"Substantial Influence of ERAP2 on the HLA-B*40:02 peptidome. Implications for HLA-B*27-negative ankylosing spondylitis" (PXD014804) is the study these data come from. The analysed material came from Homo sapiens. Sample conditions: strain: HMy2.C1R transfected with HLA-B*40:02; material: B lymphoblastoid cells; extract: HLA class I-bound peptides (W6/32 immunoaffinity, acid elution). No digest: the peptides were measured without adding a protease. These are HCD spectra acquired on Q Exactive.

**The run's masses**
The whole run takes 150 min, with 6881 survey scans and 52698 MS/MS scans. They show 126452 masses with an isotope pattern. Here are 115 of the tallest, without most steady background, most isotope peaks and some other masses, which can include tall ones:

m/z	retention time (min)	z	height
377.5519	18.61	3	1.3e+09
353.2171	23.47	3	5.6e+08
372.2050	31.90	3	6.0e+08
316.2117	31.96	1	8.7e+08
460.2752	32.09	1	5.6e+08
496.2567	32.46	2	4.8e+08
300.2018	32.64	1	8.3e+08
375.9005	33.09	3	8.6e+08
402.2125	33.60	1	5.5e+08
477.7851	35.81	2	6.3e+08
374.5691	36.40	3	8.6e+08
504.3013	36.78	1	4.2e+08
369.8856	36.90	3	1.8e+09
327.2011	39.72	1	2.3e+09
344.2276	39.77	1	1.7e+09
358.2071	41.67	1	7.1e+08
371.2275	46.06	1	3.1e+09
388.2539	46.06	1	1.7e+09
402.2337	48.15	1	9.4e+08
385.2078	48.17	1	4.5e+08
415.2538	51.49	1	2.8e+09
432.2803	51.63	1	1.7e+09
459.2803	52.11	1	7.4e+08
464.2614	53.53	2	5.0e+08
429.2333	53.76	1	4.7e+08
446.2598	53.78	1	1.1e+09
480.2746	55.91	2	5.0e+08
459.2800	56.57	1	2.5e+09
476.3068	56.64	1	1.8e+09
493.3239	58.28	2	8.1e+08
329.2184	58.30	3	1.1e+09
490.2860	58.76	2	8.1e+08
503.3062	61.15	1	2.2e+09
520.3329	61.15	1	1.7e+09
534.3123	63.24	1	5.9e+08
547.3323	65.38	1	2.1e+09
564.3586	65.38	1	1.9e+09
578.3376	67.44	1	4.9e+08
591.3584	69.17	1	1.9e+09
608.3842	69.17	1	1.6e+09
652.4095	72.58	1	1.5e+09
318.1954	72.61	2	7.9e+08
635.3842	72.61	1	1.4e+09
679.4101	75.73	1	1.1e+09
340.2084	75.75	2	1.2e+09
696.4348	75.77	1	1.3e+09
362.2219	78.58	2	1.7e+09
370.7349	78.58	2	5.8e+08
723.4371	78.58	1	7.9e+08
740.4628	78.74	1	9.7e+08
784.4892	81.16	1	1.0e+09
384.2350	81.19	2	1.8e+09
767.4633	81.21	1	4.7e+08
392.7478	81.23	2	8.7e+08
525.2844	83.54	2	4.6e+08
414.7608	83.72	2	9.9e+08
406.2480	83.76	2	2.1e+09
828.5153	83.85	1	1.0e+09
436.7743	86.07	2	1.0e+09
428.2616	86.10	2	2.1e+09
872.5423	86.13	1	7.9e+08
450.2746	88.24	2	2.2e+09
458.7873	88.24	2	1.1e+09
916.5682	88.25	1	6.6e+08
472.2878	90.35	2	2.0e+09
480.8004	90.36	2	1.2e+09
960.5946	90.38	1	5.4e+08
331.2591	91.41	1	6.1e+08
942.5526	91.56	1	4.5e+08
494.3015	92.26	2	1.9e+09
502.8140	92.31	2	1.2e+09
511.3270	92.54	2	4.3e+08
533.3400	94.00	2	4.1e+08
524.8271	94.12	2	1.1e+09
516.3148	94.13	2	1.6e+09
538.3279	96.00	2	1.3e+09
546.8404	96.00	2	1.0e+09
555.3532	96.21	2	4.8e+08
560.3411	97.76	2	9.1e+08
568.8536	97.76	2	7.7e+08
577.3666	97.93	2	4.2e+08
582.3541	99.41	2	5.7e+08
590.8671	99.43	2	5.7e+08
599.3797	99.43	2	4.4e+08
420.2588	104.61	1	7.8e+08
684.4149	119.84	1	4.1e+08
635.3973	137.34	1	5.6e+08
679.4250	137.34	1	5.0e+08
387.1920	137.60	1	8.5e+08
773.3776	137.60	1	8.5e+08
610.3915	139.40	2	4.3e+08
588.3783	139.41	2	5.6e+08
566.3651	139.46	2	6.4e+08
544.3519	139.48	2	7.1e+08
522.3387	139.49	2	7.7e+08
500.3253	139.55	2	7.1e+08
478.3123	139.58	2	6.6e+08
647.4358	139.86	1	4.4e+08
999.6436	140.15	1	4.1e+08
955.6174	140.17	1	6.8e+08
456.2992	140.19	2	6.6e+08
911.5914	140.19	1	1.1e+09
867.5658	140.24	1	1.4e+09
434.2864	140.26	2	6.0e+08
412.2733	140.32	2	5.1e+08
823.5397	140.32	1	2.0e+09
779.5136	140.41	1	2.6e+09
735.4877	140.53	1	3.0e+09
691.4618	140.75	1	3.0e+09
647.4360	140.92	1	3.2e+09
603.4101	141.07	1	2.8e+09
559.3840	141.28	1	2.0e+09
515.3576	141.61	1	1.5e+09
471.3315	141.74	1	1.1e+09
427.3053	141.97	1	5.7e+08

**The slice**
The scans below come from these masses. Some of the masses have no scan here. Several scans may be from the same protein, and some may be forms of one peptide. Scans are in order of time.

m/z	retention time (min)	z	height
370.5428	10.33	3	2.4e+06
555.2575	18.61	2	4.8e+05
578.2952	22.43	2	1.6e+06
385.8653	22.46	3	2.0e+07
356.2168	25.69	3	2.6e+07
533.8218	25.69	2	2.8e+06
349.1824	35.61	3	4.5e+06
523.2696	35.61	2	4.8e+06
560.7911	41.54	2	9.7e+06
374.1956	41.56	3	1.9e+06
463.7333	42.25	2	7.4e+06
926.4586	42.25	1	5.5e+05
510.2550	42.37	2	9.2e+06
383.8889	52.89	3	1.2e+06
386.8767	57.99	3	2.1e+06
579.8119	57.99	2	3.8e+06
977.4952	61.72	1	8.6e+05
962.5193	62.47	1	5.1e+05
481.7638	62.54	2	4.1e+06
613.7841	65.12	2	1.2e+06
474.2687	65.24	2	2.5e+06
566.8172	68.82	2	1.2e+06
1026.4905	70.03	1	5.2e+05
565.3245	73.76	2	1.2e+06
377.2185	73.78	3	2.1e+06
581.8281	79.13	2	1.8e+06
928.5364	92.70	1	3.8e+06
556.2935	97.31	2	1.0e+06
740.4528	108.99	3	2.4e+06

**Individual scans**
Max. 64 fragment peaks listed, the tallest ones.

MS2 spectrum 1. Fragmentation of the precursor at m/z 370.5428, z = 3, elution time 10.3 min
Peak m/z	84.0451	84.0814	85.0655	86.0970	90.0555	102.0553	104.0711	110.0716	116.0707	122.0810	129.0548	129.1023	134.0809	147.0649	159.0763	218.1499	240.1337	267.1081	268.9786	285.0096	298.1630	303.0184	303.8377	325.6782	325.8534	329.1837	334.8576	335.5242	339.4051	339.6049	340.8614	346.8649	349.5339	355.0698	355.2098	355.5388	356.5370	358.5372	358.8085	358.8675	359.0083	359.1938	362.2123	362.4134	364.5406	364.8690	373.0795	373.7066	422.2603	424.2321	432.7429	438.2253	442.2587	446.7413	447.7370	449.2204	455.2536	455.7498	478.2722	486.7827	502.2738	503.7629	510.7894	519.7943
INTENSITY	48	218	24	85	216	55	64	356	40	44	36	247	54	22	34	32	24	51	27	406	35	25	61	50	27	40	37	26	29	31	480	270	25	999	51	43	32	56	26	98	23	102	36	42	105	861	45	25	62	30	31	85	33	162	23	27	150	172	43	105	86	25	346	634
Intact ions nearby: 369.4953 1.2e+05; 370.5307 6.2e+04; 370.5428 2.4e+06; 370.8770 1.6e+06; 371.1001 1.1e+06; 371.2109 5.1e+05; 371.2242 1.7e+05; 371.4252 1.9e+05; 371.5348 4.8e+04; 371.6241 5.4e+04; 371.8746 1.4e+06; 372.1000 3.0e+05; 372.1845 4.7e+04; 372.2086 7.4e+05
Marked peaks: 90.0555 is y1 | 218.1499 is y2 | 422.2603 is y7++ | 486.7827 is y8++ | 267.1081 is b2 | 325.6782 is b5++ | 446.7413 is b7++ | 510.7894 is b8++ | 329.1837 is y3-H2O | 478.2722 is y8-NH3++ | 373.7066 is b6-NH3++ | 438.2253 is b7-NH3++ | 502.2738 is b8-NH3++ | 364.5406 is precursor-H2O+++ | 364.8690 is precursor-NH3+++ | 84.0451 is immonium E-H2O | 84.0814 is immonium K-NH3 | 86.0970 is immonium L/I | 102.0553 is immonium E | 110.0716 is immonium H
Putative peptide: HERARIEKA (very strong, 98%)
Protein: Protein kinase C and casein kinase substrate in neurons protein 2 (PACSIN2, Q9UNF0)

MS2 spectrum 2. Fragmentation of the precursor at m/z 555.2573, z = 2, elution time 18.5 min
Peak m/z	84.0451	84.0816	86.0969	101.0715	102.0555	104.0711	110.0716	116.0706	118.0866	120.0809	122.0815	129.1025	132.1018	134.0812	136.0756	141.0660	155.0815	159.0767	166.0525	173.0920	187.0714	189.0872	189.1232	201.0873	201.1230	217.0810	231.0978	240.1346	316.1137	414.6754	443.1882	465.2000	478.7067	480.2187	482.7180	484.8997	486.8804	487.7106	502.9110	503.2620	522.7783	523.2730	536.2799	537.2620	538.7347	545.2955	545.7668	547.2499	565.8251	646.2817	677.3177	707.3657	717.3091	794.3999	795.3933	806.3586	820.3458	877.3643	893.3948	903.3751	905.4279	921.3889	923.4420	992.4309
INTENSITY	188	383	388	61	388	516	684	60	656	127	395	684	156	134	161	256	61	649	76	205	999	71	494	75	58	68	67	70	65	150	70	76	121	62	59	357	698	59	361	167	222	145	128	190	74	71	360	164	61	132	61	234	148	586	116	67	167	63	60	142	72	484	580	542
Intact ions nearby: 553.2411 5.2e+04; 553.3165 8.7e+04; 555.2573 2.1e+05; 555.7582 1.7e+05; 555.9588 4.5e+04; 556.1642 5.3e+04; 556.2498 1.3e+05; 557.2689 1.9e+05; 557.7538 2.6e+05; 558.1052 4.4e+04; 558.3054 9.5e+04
Marked peaks: 118.0866 is y1 | 189.1232 is y2 | 707.3657 is y7 | 794.3999 is y8 | 923.4420 is y9 | 187.0714 is b2 | 316.1137 is b3 | 646.2817 is b6 | 820.3458 is b8 | 921.3889 is b9 | 992.4309 is b10 | 905.4279 is y9-H2O | 903.3751 is b9-H2O | 487.7106 is b10-H2O++ | 159.0767 is a2 | 893.3948 is a9 | 84.0451 is immonium E-H2O | 102.0555 is immonium E
Putative peptide: GEESSRSSTAV (very strong, 99%)
Protein: E3 ubiquitin-protein ligase RNF6 (RNF6, Q9Y252)

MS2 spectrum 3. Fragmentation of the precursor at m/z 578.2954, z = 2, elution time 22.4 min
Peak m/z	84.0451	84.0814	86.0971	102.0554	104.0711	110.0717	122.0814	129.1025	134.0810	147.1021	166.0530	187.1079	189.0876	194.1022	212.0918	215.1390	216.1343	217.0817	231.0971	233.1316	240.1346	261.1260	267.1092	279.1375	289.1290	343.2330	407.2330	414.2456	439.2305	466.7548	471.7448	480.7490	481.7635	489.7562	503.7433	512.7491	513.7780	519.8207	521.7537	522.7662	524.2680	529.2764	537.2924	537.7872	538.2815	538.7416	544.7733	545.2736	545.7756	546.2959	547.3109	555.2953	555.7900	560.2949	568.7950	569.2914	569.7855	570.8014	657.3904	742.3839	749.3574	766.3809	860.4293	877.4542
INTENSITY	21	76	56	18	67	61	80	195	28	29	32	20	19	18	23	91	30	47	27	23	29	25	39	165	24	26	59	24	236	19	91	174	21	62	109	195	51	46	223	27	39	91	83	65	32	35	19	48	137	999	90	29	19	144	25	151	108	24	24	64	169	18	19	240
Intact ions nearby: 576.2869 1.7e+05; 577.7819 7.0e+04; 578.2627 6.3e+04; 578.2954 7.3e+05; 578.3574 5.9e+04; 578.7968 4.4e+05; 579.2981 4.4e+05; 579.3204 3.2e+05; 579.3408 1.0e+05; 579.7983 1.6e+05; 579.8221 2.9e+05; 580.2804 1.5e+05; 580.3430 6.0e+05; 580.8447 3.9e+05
Marked peaks: 279.1375 is y2 | 407.2330 is y3 | 414.2456 is b3 | 749.3574 is b6 | 877.4542 is b7 | 439.2305 is b7++ | 512.7491 is b8++ | 215.1390 is y2-CH4SO | 261.1260 is y2-H2O | 343.2330 is y3-CH4SO | 860.4293 is b7-NH3 | 503.7433 is b8-H2O++ | 546.2959 is precursor-CH4SO++ | 569.2914 is precursor-H2O++ | 569.7855 is precursor-NH3++ | 84.0451 is immonium E-H2O | 84.0814 is immonium K-NH3 | 86.0971 is immonium L/I | 102.0554 is immonium E
Putative peptide: REKYGDKM(ox)L (very strong, 99%)
Protein: Eukaryotic translation initiation factor 3 subunit L (EIF3L, Q9Y262)

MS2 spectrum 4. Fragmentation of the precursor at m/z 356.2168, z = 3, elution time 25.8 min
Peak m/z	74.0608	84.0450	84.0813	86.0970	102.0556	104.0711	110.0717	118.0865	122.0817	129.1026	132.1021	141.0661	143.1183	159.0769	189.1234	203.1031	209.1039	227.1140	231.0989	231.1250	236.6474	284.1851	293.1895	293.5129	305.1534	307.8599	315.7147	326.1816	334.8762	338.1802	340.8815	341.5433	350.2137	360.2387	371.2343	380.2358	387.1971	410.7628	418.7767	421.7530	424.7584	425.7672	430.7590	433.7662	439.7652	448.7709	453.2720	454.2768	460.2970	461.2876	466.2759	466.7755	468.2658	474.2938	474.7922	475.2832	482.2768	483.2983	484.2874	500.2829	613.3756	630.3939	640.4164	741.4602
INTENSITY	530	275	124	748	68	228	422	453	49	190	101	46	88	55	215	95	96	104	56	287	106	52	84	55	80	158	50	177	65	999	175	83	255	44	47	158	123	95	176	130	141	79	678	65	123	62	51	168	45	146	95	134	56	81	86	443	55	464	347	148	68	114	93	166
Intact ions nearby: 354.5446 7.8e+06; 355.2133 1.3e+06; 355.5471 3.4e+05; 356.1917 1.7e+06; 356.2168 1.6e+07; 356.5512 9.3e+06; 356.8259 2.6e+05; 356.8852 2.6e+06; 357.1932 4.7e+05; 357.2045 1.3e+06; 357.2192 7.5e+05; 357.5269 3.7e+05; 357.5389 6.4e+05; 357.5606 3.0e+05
Marked peaks: 118.0865 is y1 | 189.1234 is y2 | 326.1816 is y3 | 454.2768 is y4 | 284.1851 is y5++ | 418.7767 is y7++ | 483.2983 is y8++ | 231.0989 is b2 | 387.1971 is b3 | 500.2829 is b4 | 613.3756 is b5 | 741.4602 is b6 | 371.2343 is b6++ | 439.7652 is b7++ | 475.2832 is b8++ | 474.2938 is y8-H2O++ | 474.7922 is y8-NH3++ | 482.2768 is b4-H2O | 430.7590 is b7-H2O++ | 466.2759 is b8-H2O++ | 466.7755 is b8-NH3++ | 74.0608 is a1 | 203.1031 is a2 | 350.2137 is precursor-H2O+++ | 209.1039 is int(HA) | 84.0450 is immonium E-H2O | 84.0813 is immonium K-NH3 | 86.0970 is immonium L/I | 102.0556 is immonium E | 110.0717 is immonium H
Putative peptide: TERLIKHAV (very strong, 99%)
Protein: 116 kDa U5 small nuclear ribonucleoprotein component (EFTUD2, Q15029)

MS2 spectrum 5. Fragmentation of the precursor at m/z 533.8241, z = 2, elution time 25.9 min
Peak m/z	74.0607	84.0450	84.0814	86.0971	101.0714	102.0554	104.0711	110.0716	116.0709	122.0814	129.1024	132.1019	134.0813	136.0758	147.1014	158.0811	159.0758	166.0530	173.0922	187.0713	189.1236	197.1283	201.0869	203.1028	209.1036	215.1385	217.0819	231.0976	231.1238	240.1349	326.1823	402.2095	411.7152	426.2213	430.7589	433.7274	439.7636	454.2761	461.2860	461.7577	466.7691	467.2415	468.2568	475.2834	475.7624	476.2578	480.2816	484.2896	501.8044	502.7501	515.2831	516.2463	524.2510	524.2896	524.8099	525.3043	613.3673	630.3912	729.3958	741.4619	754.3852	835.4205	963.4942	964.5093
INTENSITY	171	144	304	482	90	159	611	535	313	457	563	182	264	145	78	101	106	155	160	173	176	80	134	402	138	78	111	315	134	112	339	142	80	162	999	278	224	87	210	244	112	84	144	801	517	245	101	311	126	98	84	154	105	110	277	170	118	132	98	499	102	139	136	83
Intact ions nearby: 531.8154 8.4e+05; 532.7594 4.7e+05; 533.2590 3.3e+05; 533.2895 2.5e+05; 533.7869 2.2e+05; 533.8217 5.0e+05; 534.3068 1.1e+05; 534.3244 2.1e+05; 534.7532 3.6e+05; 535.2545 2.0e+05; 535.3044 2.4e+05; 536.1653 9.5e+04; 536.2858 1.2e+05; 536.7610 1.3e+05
Same neutral mass as scan 4, at another charge and at about the same time. The peaks in common include that scan's b2, b5, b6, b7++, b8++, y2, y3 and y4.
Marked peaks: 189.1236 is y2 | 326.1823 is y3 | 454.2761 is y4 | 231.0976 is b2 | 613.3673 is b5 | 741.4619 is b6 | 439.7636 is b7++ | 475.2834 is b8++ | 430.7589 is b7-H2O++ | 466.7691 is b8-NH3++ | 74.0607 is a1 | 203.1028 is a2 | 525.3043 is precursor-NH3++ | 84.0450 is immonium E-H2O | 84.0814 is immonium K-NH3 | 86.0971 is immonium L/I | 102.0554 is immonium E | 110.0716 is immonium H
Putative peptide: TERLIKHAV (very strong, 99%)
Protein: 116 kDa U5 small nuclear ribonucleoprotein component (EFTUD2, Q15029)

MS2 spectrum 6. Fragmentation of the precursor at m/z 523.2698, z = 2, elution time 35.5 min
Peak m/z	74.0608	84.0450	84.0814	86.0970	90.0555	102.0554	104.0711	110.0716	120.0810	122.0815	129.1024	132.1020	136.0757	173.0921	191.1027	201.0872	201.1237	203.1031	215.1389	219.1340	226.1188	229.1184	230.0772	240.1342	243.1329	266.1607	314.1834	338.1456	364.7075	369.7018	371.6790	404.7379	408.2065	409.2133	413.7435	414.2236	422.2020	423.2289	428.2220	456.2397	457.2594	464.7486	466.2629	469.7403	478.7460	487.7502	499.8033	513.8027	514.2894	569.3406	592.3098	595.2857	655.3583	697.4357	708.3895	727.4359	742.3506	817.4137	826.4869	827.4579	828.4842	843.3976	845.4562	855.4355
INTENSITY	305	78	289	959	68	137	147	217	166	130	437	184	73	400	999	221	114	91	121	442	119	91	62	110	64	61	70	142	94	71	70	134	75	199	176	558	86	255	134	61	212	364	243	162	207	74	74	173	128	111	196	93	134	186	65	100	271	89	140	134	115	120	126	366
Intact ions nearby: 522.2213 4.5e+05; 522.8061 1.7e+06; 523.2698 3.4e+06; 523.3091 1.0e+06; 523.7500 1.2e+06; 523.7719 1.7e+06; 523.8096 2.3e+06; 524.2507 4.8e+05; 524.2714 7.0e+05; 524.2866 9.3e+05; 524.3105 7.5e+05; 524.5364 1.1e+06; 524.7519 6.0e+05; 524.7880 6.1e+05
Marked peaks: 90.0555 is y1 | 191.1027 is y2 | 708.3895 is y6 | 845.4562 is y7 | 423.2289 is y7++ | 487.7502 is y8++ | 201.0872 is b2 | 338.1456 is b3 | 595.2857 is b5 | 742.3506 is b6 | 371.6790 is b6++ | 855.4355 is b7 | 428.2220 is b7++ | 478.7460 is b8++ | 414.2236 is y7-H2O++ | 469.7403 is b8-H2O++ | 173.0921 is a2 | 215.1389 is int(IT) | 266.1607 is int(HK) | 74.0608 is immonium T | 84.0450 is immonium E-H2O | 84.0814 is immonium K-NH3 | 86.0970 is immonium L/I | 102.0554 is immonium E | 110.0716 is immonium H | 120.0810 is immonium F
Putative peptide: AEHKEFITA (very strong, 99%)
Protein: RRP12-like protein (RRP12, Q5JTH9)

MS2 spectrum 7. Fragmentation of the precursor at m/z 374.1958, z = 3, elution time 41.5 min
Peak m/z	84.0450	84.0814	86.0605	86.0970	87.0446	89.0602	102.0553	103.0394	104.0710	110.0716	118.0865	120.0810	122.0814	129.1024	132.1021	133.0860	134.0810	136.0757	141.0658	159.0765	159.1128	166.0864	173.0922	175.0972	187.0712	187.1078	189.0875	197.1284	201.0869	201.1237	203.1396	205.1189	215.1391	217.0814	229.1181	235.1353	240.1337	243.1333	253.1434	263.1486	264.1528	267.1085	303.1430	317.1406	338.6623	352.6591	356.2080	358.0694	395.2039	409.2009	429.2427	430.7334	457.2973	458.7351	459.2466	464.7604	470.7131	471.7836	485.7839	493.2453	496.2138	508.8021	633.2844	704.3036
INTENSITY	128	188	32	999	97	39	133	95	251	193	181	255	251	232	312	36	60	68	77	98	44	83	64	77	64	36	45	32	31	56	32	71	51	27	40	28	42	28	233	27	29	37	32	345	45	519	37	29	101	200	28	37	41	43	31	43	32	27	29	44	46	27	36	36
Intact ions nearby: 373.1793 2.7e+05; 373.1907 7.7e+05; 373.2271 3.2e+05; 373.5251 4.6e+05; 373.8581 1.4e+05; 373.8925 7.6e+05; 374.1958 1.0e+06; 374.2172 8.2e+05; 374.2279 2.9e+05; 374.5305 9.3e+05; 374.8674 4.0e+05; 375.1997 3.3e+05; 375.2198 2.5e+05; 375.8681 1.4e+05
Marked peaks: 118.0865 is y1 | 205.1189 is y2 | 267.1085 is b2 | 496.2138 is b5 | 317.1406 is b6++ | 704.3036 is b7 | 352.6591 is b7++ | 409.2009 is b8++ | 458.7351 is b9++ | 187.1078 is y2-H2O | 493.2453 is b10-H2O++ | 141.0658 is int(SA-H2O) | 159.0765 is int(SA) | 189.0875 is int(ES-CO) | 217.0814 is int(ES) | 84.0450 is immonium E-H2O | 86.0970 is immonium L/I | 102.0553 is immonium E | 110.0716 is immonium H
Putative peptide: HESAAHAIVSV (very strong, 99%)
Protein: Cytotoxic granule associated RNA binding protein TIA1 (TIA1, P31483) (or a close relative)

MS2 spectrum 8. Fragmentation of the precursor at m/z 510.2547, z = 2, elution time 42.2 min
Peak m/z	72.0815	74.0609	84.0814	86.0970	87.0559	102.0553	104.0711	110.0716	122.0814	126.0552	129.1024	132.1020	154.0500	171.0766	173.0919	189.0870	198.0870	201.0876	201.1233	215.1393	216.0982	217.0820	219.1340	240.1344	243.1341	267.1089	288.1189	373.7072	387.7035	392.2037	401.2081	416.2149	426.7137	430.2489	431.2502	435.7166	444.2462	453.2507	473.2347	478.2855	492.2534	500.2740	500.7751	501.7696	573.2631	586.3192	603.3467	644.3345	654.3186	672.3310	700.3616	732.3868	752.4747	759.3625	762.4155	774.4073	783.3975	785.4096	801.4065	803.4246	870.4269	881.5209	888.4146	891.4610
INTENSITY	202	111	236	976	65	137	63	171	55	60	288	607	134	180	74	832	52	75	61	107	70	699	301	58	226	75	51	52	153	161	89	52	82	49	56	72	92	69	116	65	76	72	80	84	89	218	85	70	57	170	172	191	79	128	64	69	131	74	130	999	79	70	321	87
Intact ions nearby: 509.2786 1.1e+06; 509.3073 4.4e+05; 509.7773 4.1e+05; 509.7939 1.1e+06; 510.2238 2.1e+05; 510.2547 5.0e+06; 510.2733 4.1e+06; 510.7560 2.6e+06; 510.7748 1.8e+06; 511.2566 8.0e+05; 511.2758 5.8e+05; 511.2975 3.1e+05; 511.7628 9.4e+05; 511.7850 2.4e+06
Marked peaks: 132.1020 is y1 | 603.3467 is y5 | 732.3868 is y6 | 803.4246 is y7 | 217.0820 is b2 | 288.1189 is b3 | 573.2631 is b5 | 672.3310 is b6 | 759.3625 is b7 | 243.1341 is y2-H2O | 586.3192 is y5-NH3 | 785.4096 is y7-H2O | 654.3186 is b6-H2O | 189.0870 is a2 | 644.3345 is a6 | 173.0919 is int(EA-CO) | 201.0876 is int(EA) | 72.0815 is immonium V | 86.0970 is immonium L/I | 102.0553 is immonium E
Putative peptide: SEAERVSEL (very strong, 99%)
Protein: Protein kinase C and casein kinase substrate in neurons protein 2 (PACSIN2, Q9UNF0)

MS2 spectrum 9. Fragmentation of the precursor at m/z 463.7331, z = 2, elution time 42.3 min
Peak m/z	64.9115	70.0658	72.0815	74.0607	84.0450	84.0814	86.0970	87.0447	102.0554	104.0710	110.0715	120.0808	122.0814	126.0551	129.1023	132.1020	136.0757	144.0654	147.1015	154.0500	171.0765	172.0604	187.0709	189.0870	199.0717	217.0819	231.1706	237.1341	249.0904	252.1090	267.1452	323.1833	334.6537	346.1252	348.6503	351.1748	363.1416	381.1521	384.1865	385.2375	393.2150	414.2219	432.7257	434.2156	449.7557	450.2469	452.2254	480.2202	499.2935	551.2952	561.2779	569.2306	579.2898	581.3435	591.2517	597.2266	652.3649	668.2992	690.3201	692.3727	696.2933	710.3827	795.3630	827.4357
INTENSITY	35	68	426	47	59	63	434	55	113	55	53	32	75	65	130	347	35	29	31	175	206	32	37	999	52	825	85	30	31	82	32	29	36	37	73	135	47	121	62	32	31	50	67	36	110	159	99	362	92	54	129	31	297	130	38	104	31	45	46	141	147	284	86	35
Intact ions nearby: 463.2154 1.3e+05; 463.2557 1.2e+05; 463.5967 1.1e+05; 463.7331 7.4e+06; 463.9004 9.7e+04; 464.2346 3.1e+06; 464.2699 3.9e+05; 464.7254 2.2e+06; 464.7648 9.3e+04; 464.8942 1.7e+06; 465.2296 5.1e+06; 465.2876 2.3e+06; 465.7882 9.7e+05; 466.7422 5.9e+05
Marked peaks: 132.1020 is y1 | 231.1706 is y2 | 581.3435 is y6 | 710.3827 is y7 | 217.0819 is b2 | 346.1252 is b3 | 597.2266 is b6 | 696.2933 is b7 | 348.6503 is b7++ | 795.3630 is b8 | 692.3727 is y7-H2O | 199.0717 is b2-H2O | 189.0870 is a2 | 569.2306 is a6 | 668.2992 is a7 | 187.0709 is int(EG) | 237.1341 is int(HV) | 252.1090 is int(GGH) | 351.1748 is int(GGHV) | 381.1521 is int(EGGH) | 72.0815 is immonium V | 84.0450 is immonium E-H2O | 86.0970 is immonium L/I | 102.0554 is immonium E | 110.0715 is immonium H
Putative peptide: SEEGGHVVL (very strong, 99%)
Protein: Laminin subunit alpha-3 (LAMA3, Q16787)

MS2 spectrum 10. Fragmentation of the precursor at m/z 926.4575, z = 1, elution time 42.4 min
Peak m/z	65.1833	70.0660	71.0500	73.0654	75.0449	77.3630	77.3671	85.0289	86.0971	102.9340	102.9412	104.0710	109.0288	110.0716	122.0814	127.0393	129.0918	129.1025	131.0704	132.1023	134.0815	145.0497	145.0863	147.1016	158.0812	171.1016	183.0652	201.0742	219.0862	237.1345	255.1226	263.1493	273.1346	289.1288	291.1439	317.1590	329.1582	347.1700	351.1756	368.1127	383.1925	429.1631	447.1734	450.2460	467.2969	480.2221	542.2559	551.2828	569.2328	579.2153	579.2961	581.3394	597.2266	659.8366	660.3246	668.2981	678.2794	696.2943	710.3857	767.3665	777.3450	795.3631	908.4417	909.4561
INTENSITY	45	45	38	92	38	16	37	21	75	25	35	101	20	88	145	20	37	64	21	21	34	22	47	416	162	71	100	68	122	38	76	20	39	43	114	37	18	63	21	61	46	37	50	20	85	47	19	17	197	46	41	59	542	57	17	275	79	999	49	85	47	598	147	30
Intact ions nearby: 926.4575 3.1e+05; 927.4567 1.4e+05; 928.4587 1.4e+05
Same neutral mass as scan 9, in a different charge state and at about the same time. Shared peaks include scan 9's b6, b7, b8, y1, y6 and y7.
Marked peaks: 132.1023 is y1 | 467.2969 is y4 | 581.3394 is y6 | 710.3857 is y7 | 597.2266 is b6 | 696.2943 is b7 | 795.3631 is b8 | 579.2153 is b6-H2O | 678.2794 is b7-H2O | 777.3450 is b8-H2O | 569.2328 is a6 | 668.2981 is a7 | 767.3665 is a8 | 908.4417 is precursor-H2O | 237.1345 is int(HV) | 351.1756 is int(GGHV) | 86.0971 is immonium L/I | 110.0716 is immonium H
Putative peptide: SEEGGHVVL (strong, 95%)
Protein: Laminin subunit alpha-3 (LAMA3, Q16787)

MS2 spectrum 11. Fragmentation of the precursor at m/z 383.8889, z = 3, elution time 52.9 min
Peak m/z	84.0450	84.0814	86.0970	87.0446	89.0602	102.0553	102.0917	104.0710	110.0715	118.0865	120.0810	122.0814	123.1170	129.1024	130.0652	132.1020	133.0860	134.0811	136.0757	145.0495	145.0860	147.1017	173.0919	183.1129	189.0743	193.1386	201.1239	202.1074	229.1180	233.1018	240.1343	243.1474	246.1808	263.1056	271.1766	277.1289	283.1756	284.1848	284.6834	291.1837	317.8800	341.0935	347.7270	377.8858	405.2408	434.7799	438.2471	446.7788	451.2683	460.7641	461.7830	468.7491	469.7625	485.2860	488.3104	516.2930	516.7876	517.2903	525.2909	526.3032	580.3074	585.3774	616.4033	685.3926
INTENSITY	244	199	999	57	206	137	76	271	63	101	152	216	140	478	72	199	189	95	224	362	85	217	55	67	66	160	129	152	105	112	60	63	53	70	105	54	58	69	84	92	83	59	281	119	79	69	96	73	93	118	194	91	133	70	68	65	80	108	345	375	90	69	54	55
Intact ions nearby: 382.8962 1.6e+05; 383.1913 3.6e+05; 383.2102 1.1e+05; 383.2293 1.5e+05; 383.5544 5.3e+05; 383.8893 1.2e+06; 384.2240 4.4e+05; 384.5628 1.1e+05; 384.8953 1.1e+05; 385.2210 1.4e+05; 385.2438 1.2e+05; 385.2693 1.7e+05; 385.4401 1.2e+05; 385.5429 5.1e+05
Marked peaks: 118.0865 is y1 | 246.1808 is y2 | 488.3104 is y4 | 616.4033 is y5 | 446.7788 is y7++ | 516.7876 is b8++ | 377.8858 is precursor-H2O+++ | 84.0450 is immonium E-H2O | 84.0814 is immonium K-NH3 | 86.0970 is immonium L/I | 102.0553 is immonium E | 136.0757 is immonium Y
Putative peptide: QEYLKIEKV (very strong, 98%)
Protein: Protein SAAL1 (SAAL1, Q96ER3)

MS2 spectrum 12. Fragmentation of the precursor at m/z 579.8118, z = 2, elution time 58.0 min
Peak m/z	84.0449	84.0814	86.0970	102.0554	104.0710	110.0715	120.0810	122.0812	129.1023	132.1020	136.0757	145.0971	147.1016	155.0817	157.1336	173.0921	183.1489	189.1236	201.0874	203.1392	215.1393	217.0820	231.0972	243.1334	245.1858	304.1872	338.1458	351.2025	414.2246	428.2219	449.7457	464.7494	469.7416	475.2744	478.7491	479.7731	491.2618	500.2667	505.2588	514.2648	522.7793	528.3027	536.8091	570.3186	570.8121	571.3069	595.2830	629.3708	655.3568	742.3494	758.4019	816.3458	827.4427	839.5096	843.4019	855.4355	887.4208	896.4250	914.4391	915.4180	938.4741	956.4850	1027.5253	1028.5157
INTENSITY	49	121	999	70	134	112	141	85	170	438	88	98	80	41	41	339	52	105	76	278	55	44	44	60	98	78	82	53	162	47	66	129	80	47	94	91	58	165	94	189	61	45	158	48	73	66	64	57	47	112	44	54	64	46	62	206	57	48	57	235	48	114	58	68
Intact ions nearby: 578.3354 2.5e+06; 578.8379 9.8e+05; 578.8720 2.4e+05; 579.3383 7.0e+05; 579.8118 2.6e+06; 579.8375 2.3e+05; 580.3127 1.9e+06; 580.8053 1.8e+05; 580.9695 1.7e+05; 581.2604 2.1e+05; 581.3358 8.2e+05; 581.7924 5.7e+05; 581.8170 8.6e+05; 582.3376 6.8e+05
Against scan 6, this peptide measures about 113.08 Da heavier. Recurring here: that scan's b2, b3, b5, b6, b7, b7++ and b8++. Moved by the same mass, divided by the ion's charge: that scan's y1 to 203.1392 (y2 here), y2 to 304.1872 (y3 here), y7++ to 479.7731 (y8++ here).
Marked peaks: 132.1020 is y1 | 203.1392 is y2 | 304.1872 is y3 | 479.7731 is y8++ | 201.0874 is b2 | 338.1458 is b3 | 595.2830 is b5 | 742.3494 is b6 | 855.4355 is b7 | 428.2219 is b7++ | 956.4850 is b8 | 478.7491 is b8++ | 1027.5253 is b9 | 514.2648 is b9++ | 938.4741 is b8-H2O | 469.7416 is b8-H2O++ | 505.2588 is b9-H2O++ | 173.0921 is a2 | 827.4427 is a7 | 570.8121 is precursor-H2O++ | 215.1393 is int(IT) | 84.0449 is immonium E-H2O | 84.0814 is immonium K-NH3 | 86.0970 is immonium L/I | 102.0554 is immonium E | 110.0715 is immonium H | 120.0810 is immonium F
Putative peptide: AEHKEFITAL (very strong, 99%)
Protein: RRP12-like protein (RRP12, Q5JTH9)

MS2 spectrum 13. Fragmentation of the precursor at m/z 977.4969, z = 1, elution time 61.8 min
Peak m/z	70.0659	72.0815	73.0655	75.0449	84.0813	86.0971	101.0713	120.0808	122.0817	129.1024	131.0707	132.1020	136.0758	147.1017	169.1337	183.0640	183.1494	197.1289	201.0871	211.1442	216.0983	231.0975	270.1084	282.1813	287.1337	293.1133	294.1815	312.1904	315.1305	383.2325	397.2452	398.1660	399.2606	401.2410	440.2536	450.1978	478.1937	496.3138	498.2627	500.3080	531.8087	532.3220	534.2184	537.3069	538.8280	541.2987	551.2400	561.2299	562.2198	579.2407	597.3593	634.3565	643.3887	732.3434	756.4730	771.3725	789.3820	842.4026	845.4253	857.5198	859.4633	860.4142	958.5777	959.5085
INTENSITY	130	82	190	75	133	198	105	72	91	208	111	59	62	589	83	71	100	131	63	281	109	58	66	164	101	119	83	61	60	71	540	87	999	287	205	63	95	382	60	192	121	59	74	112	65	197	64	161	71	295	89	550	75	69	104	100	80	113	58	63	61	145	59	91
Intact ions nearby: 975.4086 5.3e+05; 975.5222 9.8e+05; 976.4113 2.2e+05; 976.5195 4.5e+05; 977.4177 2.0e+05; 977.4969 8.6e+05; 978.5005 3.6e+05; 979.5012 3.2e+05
Marked peaks: 399.2606 is y4 | 500.3080 is y5 | 293.1133 is b2 | 478.1937 is b4 | 579.2407 is b5 | 789.3820 is b7 | 860.4142 is b8 | 561.2299 is b5-H2O | 562.2198 is b5-NH3 | 771.3725 is b7-H2O | 842.4026 is b8-H2O | 450.1978 is a4 | 282.1813 is int(PLA) | 287.1337 is int(GQT) | 294.1815 is int(TPL-H2O) | 312.1904 is int(TPL) | 315.1305 is int(EGQ) | 440.2536 is int(QTPL) | 70.0659 is immonium P | 72.0815 is immonium V | 86.0971 is immonium L/I | 101.0713 is immonium Q | 136.0758 is immonium Y
Putative peptide: YEGQTPLAV (very strong, 99%)
Protein: Ankyrin repeat and SOCS box protein 7 (ASB7, Q9H672)

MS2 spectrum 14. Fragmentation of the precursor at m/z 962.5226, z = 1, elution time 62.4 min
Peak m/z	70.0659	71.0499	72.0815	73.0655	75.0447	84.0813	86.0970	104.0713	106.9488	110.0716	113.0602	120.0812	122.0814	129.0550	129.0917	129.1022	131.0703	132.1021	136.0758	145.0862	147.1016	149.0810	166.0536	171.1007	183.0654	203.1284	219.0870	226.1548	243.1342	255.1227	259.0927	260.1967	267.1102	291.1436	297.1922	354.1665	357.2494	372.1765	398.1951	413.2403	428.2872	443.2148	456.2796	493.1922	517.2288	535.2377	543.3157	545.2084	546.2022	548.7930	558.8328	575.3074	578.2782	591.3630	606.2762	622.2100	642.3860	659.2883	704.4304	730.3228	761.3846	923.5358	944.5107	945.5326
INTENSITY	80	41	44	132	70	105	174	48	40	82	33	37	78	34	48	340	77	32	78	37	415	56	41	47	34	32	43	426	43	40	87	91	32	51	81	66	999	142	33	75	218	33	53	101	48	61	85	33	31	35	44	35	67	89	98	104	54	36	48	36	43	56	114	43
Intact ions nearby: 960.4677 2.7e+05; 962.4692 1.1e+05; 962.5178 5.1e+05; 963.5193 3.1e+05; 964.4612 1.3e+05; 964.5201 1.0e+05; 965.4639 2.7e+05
Marked peaks: 132.1021 is y1 | 260.1967 is y2 | 357.2494 is y3 | 428.2872 is y4 | 704.4304 is y6 | 259.0927 is b2 | 372.1765 is b3 | 535.2377 is b4 | 606.2762 is b5 | 517.2288 is b4-H2O | 578.2782 is a5 | 944.5107 is precursor-H2O | 297.1922 is int(APK) | 70.0659 is immonium P | 84.0813 is immonium K-NH3 | 86.0970 is immonium L/I | 136.0758 is immonium Y
Putative peptide: EEIYAPKL (very strong, 99%)
Protein: G1/S-specific cyclin-E2 (CCNE2, O96020)

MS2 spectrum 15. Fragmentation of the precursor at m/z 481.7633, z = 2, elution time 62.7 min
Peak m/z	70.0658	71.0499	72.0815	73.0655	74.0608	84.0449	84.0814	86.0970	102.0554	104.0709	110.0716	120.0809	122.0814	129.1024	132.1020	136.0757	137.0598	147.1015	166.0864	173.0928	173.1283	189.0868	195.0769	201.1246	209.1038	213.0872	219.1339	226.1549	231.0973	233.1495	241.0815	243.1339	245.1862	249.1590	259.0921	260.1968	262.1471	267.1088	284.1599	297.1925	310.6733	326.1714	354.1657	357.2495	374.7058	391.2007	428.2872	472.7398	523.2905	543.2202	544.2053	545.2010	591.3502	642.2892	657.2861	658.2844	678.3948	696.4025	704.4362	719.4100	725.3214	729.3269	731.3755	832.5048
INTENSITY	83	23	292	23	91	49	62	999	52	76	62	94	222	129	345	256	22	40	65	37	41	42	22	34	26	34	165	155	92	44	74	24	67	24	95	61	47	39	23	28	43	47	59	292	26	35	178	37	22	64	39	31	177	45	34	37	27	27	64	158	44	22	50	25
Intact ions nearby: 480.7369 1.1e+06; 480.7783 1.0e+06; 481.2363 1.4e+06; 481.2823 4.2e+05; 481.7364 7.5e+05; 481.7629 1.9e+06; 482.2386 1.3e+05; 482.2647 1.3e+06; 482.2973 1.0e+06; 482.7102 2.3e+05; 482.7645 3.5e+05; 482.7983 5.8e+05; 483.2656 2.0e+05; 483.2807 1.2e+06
Same neutral mass as scan 14, in a different charge state and at about the same time. Shared peaks include that scan's b2, y1, y2, y3, y4 and y6.
Marked peaks: 132.1020 is y1 | 260.1968 is y2 | 357.2495 is y3 | 428.2872 is y4 | 591.3502 is y5 | 704.4362 is y6 | 259.0921 is b2 | 241.0815 is b2-H2O | 354.1657 is b3-H2O | 102.0554 is a1 | 231.0973 is a2 | 226.1549 is int(PK) | 243.1339 is int(EI) | 297.1925 is int(APK) | 70.0658 is immonium P | 84.0449 is immonium E-H2O | 84.0814 is immonium K-NH3 | 86.0970 is immonium L/I | 136.0757 is immonium Y
Putative peptide: EEIYAPKL (very strong, 99%)
Protein: G1/S-specific cyclin-E2 (CCNE2, O96020)

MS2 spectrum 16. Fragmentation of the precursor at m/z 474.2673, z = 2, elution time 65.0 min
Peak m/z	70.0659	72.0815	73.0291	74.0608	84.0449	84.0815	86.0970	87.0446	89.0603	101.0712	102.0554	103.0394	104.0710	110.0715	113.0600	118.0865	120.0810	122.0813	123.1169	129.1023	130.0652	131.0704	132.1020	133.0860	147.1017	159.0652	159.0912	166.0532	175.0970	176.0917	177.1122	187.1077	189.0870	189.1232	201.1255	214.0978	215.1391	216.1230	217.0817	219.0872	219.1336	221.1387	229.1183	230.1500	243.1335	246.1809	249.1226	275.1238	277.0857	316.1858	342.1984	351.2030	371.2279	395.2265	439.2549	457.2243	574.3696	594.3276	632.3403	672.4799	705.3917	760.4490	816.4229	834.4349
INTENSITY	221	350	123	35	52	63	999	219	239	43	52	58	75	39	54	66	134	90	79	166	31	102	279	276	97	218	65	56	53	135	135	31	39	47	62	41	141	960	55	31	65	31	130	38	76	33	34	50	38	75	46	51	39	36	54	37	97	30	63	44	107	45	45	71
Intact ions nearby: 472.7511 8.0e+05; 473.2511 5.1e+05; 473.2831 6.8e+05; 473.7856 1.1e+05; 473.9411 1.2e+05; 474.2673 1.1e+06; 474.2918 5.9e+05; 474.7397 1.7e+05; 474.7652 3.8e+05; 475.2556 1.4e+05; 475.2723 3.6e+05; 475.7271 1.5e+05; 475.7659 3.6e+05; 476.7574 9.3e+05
Marked peaks: 132.1020 is y1 | 219.1336 is y2 | 316.1858 is y3 | 705.3917 is y6 | 834.4349 is y7 | 243.1335 is b2 | 371.2279 is b3 | 632.3403 is b5 | 816.4229 is b7 | 201.1255 is y2-H2O | 215.1391 is a2 | 70.0659 is immonium P | 84.0449 is immonium E-H2O | 84.0815 is immonium K-NH3 | 86.0970 is immonium L/I | 102.0554 is immonium E | 120.0810 is immonium F
Putative peptide: LEKNFPSL (strong, 90%)
Protein: Protein SAAL1 (SAAL1, Q96ER3)

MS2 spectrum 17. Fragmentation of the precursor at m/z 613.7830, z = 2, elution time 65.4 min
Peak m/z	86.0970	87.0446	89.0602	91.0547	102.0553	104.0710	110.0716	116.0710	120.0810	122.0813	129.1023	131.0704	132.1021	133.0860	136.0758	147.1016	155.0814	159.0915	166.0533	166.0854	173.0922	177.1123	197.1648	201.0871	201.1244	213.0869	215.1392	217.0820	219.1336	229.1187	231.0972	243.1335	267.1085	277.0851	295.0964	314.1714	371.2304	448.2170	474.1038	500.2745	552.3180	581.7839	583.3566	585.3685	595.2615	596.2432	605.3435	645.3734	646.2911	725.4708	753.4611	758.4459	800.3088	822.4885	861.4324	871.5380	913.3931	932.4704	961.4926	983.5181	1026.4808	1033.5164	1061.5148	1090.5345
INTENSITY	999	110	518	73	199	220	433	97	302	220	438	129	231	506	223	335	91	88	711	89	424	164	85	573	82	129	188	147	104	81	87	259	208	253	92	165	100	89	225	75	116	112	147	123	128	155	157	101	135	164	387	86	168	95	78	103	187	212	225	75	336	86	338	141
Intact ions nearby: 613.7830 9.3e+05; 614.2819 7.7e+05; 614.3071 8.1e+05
Marked peaks: 166.0533 is y1 | 295.0964 is y2 | 800.3088 is y6 | 913.3931 is y7 | 1026.4808 is y8 | 201.0871 is b2 | 314.1714 is b3 | 932.4704 is b8 | 1061.5148 is b9 | 231.0972 is y2-CH4SO | 277.0851 is y2-H2O | 173.0922 is a2 | 1033.5164 is a9 | 581.7839 is precursor-CH4SO++ | 86.0970 is immonium L/I | 102.0553 is immonium E | 136.0758 is immonium Y
Putative peptide: AELLQVDYEM(ox) (very strong, 98%)
Protein: Adenomatous polyposis coli protein 2 (APC2, O95996)

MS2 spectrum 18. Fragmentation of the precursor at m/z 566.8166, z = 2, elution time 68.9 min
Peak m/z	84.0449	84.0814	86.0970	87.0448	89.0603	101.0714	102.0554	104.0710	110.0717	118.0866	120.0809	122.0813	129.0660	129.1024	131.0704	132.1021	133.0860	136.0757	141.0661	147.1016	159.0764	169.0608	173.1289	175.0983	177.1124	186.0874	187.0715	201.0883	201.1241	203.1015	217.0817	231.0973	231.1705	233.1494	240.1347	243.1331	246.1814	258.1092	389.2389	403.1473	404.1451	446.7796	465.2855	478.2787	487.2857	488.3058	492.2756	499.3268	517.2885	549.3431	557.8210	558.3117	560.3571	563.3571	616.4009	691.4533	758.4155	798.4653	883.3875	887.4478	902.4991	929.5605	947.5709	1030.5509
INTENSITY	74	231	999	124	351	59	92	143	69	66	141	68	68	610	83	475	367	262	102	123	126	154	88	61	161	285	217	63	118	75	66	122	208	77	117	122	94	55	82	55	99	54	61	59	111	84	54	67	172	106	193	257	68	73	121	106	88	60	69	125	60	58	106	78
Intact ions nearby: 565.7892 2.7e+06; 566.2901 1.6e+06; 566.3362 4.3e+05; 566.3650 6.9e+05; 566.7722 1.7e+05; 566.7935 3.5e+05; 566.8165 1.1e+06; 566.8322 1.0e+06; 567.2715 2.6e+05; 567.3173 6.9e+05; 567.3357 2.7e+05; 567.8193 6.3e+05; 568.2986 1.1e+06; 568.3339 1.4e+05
Compared with scan 11, this peptide measures about 17.03 Da lighter. The peaks in common include that scan's y1, y2, y4, y5 and y7++.
Marked peaks: 118.0866 is y1 | 246.1814 is y2 | 488.3058 is y4 | 616.4009 is y5 | 446.7796 is y7++ | 404.1451 is b3 | 758.4155 is b6 | 887.4478 is b7 | 84.0449 is a1 | 557.8210 is precursor-H2O++ | 558.3117 is precursor-NH3++ | 499.3268 is int(KIEK) | 84.0814 is immonium K-NH3 | 86.0970 is immonium L/I | 101.0714 is immonium Q | 102.0554 is immonium E | 136.0757 is immonium Y
Putative peptide: (pyro)-QEYLKIEKV (very strong, 99%)
Protein: Protein SAAL1 (SAAL1, Q96ER3)

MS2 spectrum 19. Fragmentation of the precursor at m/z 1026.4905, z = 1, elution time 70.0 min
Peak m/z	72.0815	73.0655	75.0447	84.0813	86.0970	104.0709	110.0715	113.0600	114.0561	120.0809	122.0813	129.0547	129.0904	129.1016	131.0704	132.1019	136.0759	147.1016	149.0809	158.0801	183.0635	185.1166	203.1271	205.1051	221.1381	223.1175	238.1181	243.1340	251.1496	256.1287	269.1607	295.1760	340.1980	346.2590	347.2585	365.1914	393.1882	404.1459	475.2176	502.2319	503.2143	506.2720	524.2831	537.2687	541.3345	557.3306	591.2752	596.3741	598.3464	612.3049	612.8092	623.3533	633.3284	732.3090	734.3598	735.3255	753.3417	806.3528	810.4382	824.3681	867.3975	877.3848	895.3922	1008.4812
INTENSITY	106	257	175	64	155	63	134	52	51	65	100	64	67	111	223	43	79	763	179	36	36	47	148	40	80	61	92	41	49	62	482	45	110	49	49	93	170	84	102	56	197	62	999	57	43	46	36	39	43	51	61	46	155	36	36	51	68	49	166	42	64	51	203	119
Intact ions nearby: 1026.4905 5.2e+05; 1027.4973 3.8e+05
Marked peaks: 132.1019 is y1 | 269.1607 is y2 | 340.1980 is y3 | 524.2831 is y5 | 623.3533 is y6 | 404.1459 is b3 | 503.2143 is b4 | 895.3922 is b8 | 251.1496 is y2-H2O | 506.2720 is y5-H2O | 877.3848 is b8-H2O | 475.2176 is a4 | 867.3975 is a8 | 1008.4812 is precursor-H2O | 238.1181 is int(PSA-H2O) | 256.1287 is int(PSA) | 393.1882 is int(PSAH) | 72.0815 is immonium V | 86.0970 is immonium L/I | 110.0715 is immonium H | 136.0759 is immonium Y
Putative peptide: (pyro)-QEYVPSAHL (very strong, 99%)
Protein: WD repeat-containing protein 43 (WDR43, Q15061)

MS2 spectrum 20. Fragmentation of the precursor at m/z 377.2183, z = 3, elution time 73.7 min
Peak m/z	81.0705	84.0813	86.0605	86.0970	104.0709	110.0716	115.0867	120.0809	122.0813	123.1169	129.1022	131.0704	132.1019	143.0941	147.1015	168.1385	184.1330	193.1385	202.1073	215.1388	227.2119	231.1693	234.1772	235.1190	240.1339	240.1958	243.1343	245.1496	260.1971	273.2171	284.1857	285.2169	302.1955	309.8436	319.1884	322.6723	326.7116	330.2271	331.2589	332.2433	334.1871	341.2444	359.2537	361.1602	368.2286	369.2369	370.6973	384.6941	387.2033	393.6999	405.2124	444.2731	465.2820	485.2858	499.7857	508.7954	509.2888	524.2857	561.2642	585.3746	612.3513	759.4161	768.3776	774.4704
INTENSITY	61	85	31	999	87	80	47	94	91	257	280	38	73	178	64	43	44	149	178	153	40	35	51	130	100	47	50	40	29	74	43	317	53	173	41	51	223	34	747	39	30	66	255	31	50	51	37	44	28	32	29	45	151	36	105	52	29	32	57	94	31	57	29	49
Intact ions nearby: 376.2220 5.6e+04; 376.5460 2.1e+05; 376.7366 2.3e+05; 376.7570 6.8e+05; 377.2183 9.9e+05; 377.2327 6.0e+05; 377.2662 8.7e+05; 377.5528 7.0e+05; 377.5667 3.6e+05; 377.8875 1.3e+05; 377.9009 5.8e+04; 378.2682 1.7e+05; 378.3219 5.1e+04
Marked peaks: 132.1019 is y1 | 231.1693 is y2 | 368.2286 is y3 | 465.2820 is y4 | 612.3513 is y5 | 759.4161 is y6 | 243.1343 is b2 | 215.1388 is a2 | 334.1871 is int(PHV) | 387.2033 is int(EKF-H2O) | 405.2124 is int(EKF) | 84.0813 is immonium K-NH3 | 86.0970 is immonium L/I | 110.0716 is immonium H | 120.0809 is immonium F
Putative peptide: IEKFFPHVL (very strong, 99%)
Protein: DNA replication complex GINS protein SLD5 (GINS4, Q9BRT9)

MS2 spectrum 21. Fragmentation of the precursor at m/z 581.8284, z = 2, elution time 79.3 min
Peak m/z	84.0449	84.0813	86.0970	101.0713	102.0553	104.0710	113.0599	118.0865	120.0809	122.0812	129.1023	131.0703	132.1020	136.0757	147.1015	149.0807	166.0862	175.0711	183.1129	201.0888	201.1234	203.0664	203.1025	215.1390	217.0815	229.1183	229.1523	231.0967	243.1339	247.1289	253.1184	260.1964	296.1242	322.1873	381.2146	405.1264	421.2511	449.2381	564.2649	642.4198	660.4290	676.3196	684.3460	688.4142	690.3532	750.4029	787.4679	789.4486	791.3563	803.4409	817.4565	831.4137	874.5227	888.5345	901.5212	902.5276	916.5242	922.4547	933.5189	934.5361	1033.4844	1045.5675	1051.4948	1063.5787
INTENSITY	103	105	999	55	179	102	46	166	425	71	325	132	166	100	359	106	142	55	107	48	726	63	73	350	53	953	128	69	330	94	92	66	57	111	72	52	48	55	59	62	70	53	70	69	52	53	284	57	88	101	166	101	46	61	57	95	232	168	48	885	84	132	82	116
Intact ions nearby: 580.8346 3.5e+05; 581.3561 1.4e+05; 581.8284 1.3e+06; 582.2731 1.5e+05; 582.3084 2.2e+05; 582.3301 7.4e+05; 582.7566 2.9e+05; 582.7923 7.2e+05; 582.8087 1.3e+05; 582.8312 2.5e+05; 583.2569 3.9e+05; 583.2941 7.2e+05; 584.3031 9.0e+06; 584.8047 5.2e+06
Marked peaks: 118.0865 is y1 | 247.1289 is y2 | 787.4679 is y7 | 934.5361 is y8 | 1063.5787 is y9 | 229.1183 is b2 | 690.3532 is b6 | 803.4409 is b7 | 916.5242 is b8 | 1045.5675 is b9 | 201.1234 is a2 | 888.5345 is a8 | 215.1390 is int(IE-CO) | 243.1339 is int(IE) | 84.0449 is immonium E-H2O | 86.0970 is immonium L/I | 102.0553 is immonium E | 120.0809 is immonium F
Putative peptide: VEFGTRIIEV (very strong, 99%)
Protein: Ras-related protein Rab-14 (RAB14, P61106)

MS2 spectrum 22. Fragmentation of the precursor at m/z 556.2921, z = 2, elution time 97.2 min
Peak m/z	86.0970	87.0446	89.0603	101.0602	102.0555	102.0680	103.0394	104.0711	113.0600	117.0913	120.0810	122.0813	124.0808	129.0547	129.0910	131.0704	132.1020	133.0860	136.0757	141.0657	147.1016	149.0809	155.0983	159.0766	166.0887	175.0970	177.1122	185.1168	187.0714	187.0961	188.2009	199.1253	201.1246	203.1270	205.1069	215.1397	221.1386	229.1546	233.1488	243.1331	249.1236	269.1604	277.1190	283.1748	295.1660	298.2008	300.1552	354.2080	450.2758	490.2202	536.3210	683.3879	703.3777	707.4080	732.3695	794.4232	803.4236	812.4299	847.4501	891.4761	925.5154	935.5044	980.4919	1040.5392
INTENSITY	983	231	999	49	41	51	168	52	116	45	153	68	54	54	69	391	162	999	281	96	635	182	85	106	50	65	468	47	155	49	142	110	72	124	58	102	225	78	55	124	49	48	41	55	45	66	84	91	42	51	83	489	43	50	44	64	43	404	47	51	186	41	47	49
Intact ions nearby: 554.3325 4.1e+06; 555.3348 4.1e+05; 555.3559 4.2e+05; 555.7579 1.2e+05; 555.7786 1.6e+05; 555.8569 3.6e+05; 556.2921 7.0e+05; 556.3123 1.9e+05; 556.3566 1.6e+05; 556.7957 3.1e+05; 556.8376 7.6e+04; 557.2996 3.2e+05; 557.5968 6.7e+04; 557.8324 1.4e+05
Marked peaks: 132.1020 is y1 | 233.1488 is y2 | 536.3210 is y4 | 683.3879 is y5 | 812.4299 is y6 | 925.5154 is y7 | 1040.5392 is y8 | 187.0714 is b2 | 300.1552 is b3 | 732.3695 is b6 | 980.4919 is b8 | 215.1397 is y2-H2O | 794.4232 is y6-H2O | 159.0766 is a2 | 86.0970 is immonium L/I | 102.0555 is immonium E | 120.0810 is immonium F
Putative peptide: ADLEFRFTL (very strong, 99%)
Protein: Transmembrane protein 131-like (TMEM131L, A2VDJ0)

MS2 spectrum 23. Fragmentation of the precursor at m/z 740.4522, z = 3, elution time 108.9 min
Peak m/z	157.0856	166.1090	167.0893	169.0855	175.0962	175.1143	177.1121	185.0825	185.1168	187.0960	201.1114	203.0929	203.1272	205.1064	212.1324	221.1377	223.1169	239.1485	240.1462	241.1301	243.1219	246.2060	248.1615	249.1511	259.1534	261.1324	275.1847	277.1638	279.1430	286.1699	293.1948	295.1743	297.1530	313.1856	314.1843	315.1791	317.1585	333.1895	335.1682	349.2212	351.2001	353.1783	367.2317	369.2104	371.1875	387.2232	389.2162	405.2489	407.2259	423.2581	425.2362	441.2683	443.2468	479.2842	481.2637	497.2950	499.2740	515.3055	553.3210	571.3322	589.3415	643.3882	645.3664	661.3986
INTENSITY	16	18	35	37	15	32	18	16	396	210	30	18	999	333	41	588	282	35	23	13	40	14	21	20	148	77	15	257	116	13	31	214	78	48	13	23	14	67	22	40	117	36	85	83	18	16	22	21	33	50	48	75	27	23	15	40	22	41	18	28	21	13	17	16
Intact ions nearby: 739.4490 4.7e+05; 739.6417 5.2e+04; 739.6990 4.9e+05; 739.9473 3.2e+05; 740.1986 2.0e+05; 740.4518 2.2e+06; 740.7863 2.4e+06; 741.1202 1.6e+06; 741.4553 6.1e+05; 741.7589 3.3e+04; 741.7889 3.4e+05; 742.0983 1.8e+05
Marked peaks: none made
Putative peptide: unidentified

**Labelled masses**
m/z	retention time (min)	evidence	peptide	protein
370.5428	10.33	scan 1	HERARIEKA	PACSIN2
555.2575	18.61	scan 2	GEESSRSSTAV	RNF6
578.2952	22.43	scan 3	REKYGDKM(ox)L	EIF3L
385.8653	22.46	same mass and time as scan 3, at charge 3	REKYGDKM(ox)L	EIF3L
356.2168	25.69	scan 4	TERLIKHAV	EFTUD2
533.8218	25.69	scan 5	TERLIKHAV	EFTUD2
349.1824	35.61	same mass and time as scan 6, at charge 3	AEHKEFITA	RRP12
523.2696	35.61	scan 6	AEHKEFITA	RRP12
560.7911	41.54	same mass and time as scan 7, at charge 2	HESAAHAIVSV	TIA1 (or a close relative)
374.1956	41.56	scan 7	HESAAHAIVSV	TIA1 (or a close relative)
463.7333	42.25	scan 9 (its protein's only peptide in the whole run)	SEEGGHVVL	LAMA3 (rests on one peptide)
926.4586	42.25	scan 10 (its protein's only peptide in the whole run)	SEEGGHVVL	LAMA3 (rests on one peptide)
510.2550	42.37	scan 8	SEAERVSEL	PACSIN2
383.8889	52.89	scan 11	QEYLKIEKV	SAAL1
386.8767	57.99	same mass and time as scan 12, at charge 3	AEHKEFITAL	RRP12
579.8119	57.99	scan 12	AEHKEFITAL	RRP12
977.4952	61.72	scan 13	YEGQTPLAV	ASB7
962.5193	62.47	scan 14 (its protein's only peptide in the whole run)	EEIYAPKL	CCNE2 (rests on one peptide)
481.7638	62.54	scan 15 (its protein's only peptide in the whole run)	EEIYAPKL	CCNE2 (rests on one peptide)
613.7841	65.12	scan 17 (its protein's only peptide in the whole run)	AELLQVDYEM(ox)	APC2 (rests on one peptide)
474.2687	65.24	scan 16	LEKNFPSL	SAAL1
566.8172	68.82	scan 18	(pyro)-QEYLKIEKV	SAAL1
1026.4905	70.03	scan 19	(pyro)-QEYVPSAHL	WDR43
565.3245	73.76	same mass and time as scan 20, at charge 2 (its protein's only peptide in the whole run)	IEKFFPHVL	GINS4 (rests on one peptide)
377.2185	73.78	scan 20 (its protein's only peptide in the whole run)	IEKFFPHVL	GINS4 (rests on one peptide)
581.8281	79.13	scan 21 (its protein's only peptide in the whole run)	VEFGTRIIEV	RAB14 (rests on one peptide)
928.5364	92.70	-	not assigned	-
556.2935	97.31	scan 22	ADLEFRFTL	TMEM131L
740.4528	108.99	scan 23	not assigned	-

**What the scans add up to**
- Scans 1 and 8: 2 peptides of Protein kinase C and casein kinase substrate in neurons protein 2 (PACSIN2, Q9UNF0). These scans cover residues 46-54 and 88-96 of its 486 residues.
- Scans 6 and 12: 2 peptides of RRP12-like protein (RRP12, Q5JTH9). These scans cover residues 849-858 of its 1297 residues.
- Scans 11, 16 and 18: 2 peptides of Protein SAAL1 (SAAL1, Q96ER3). These scans cover residues 340-348 and 463-470 of its 474 residues.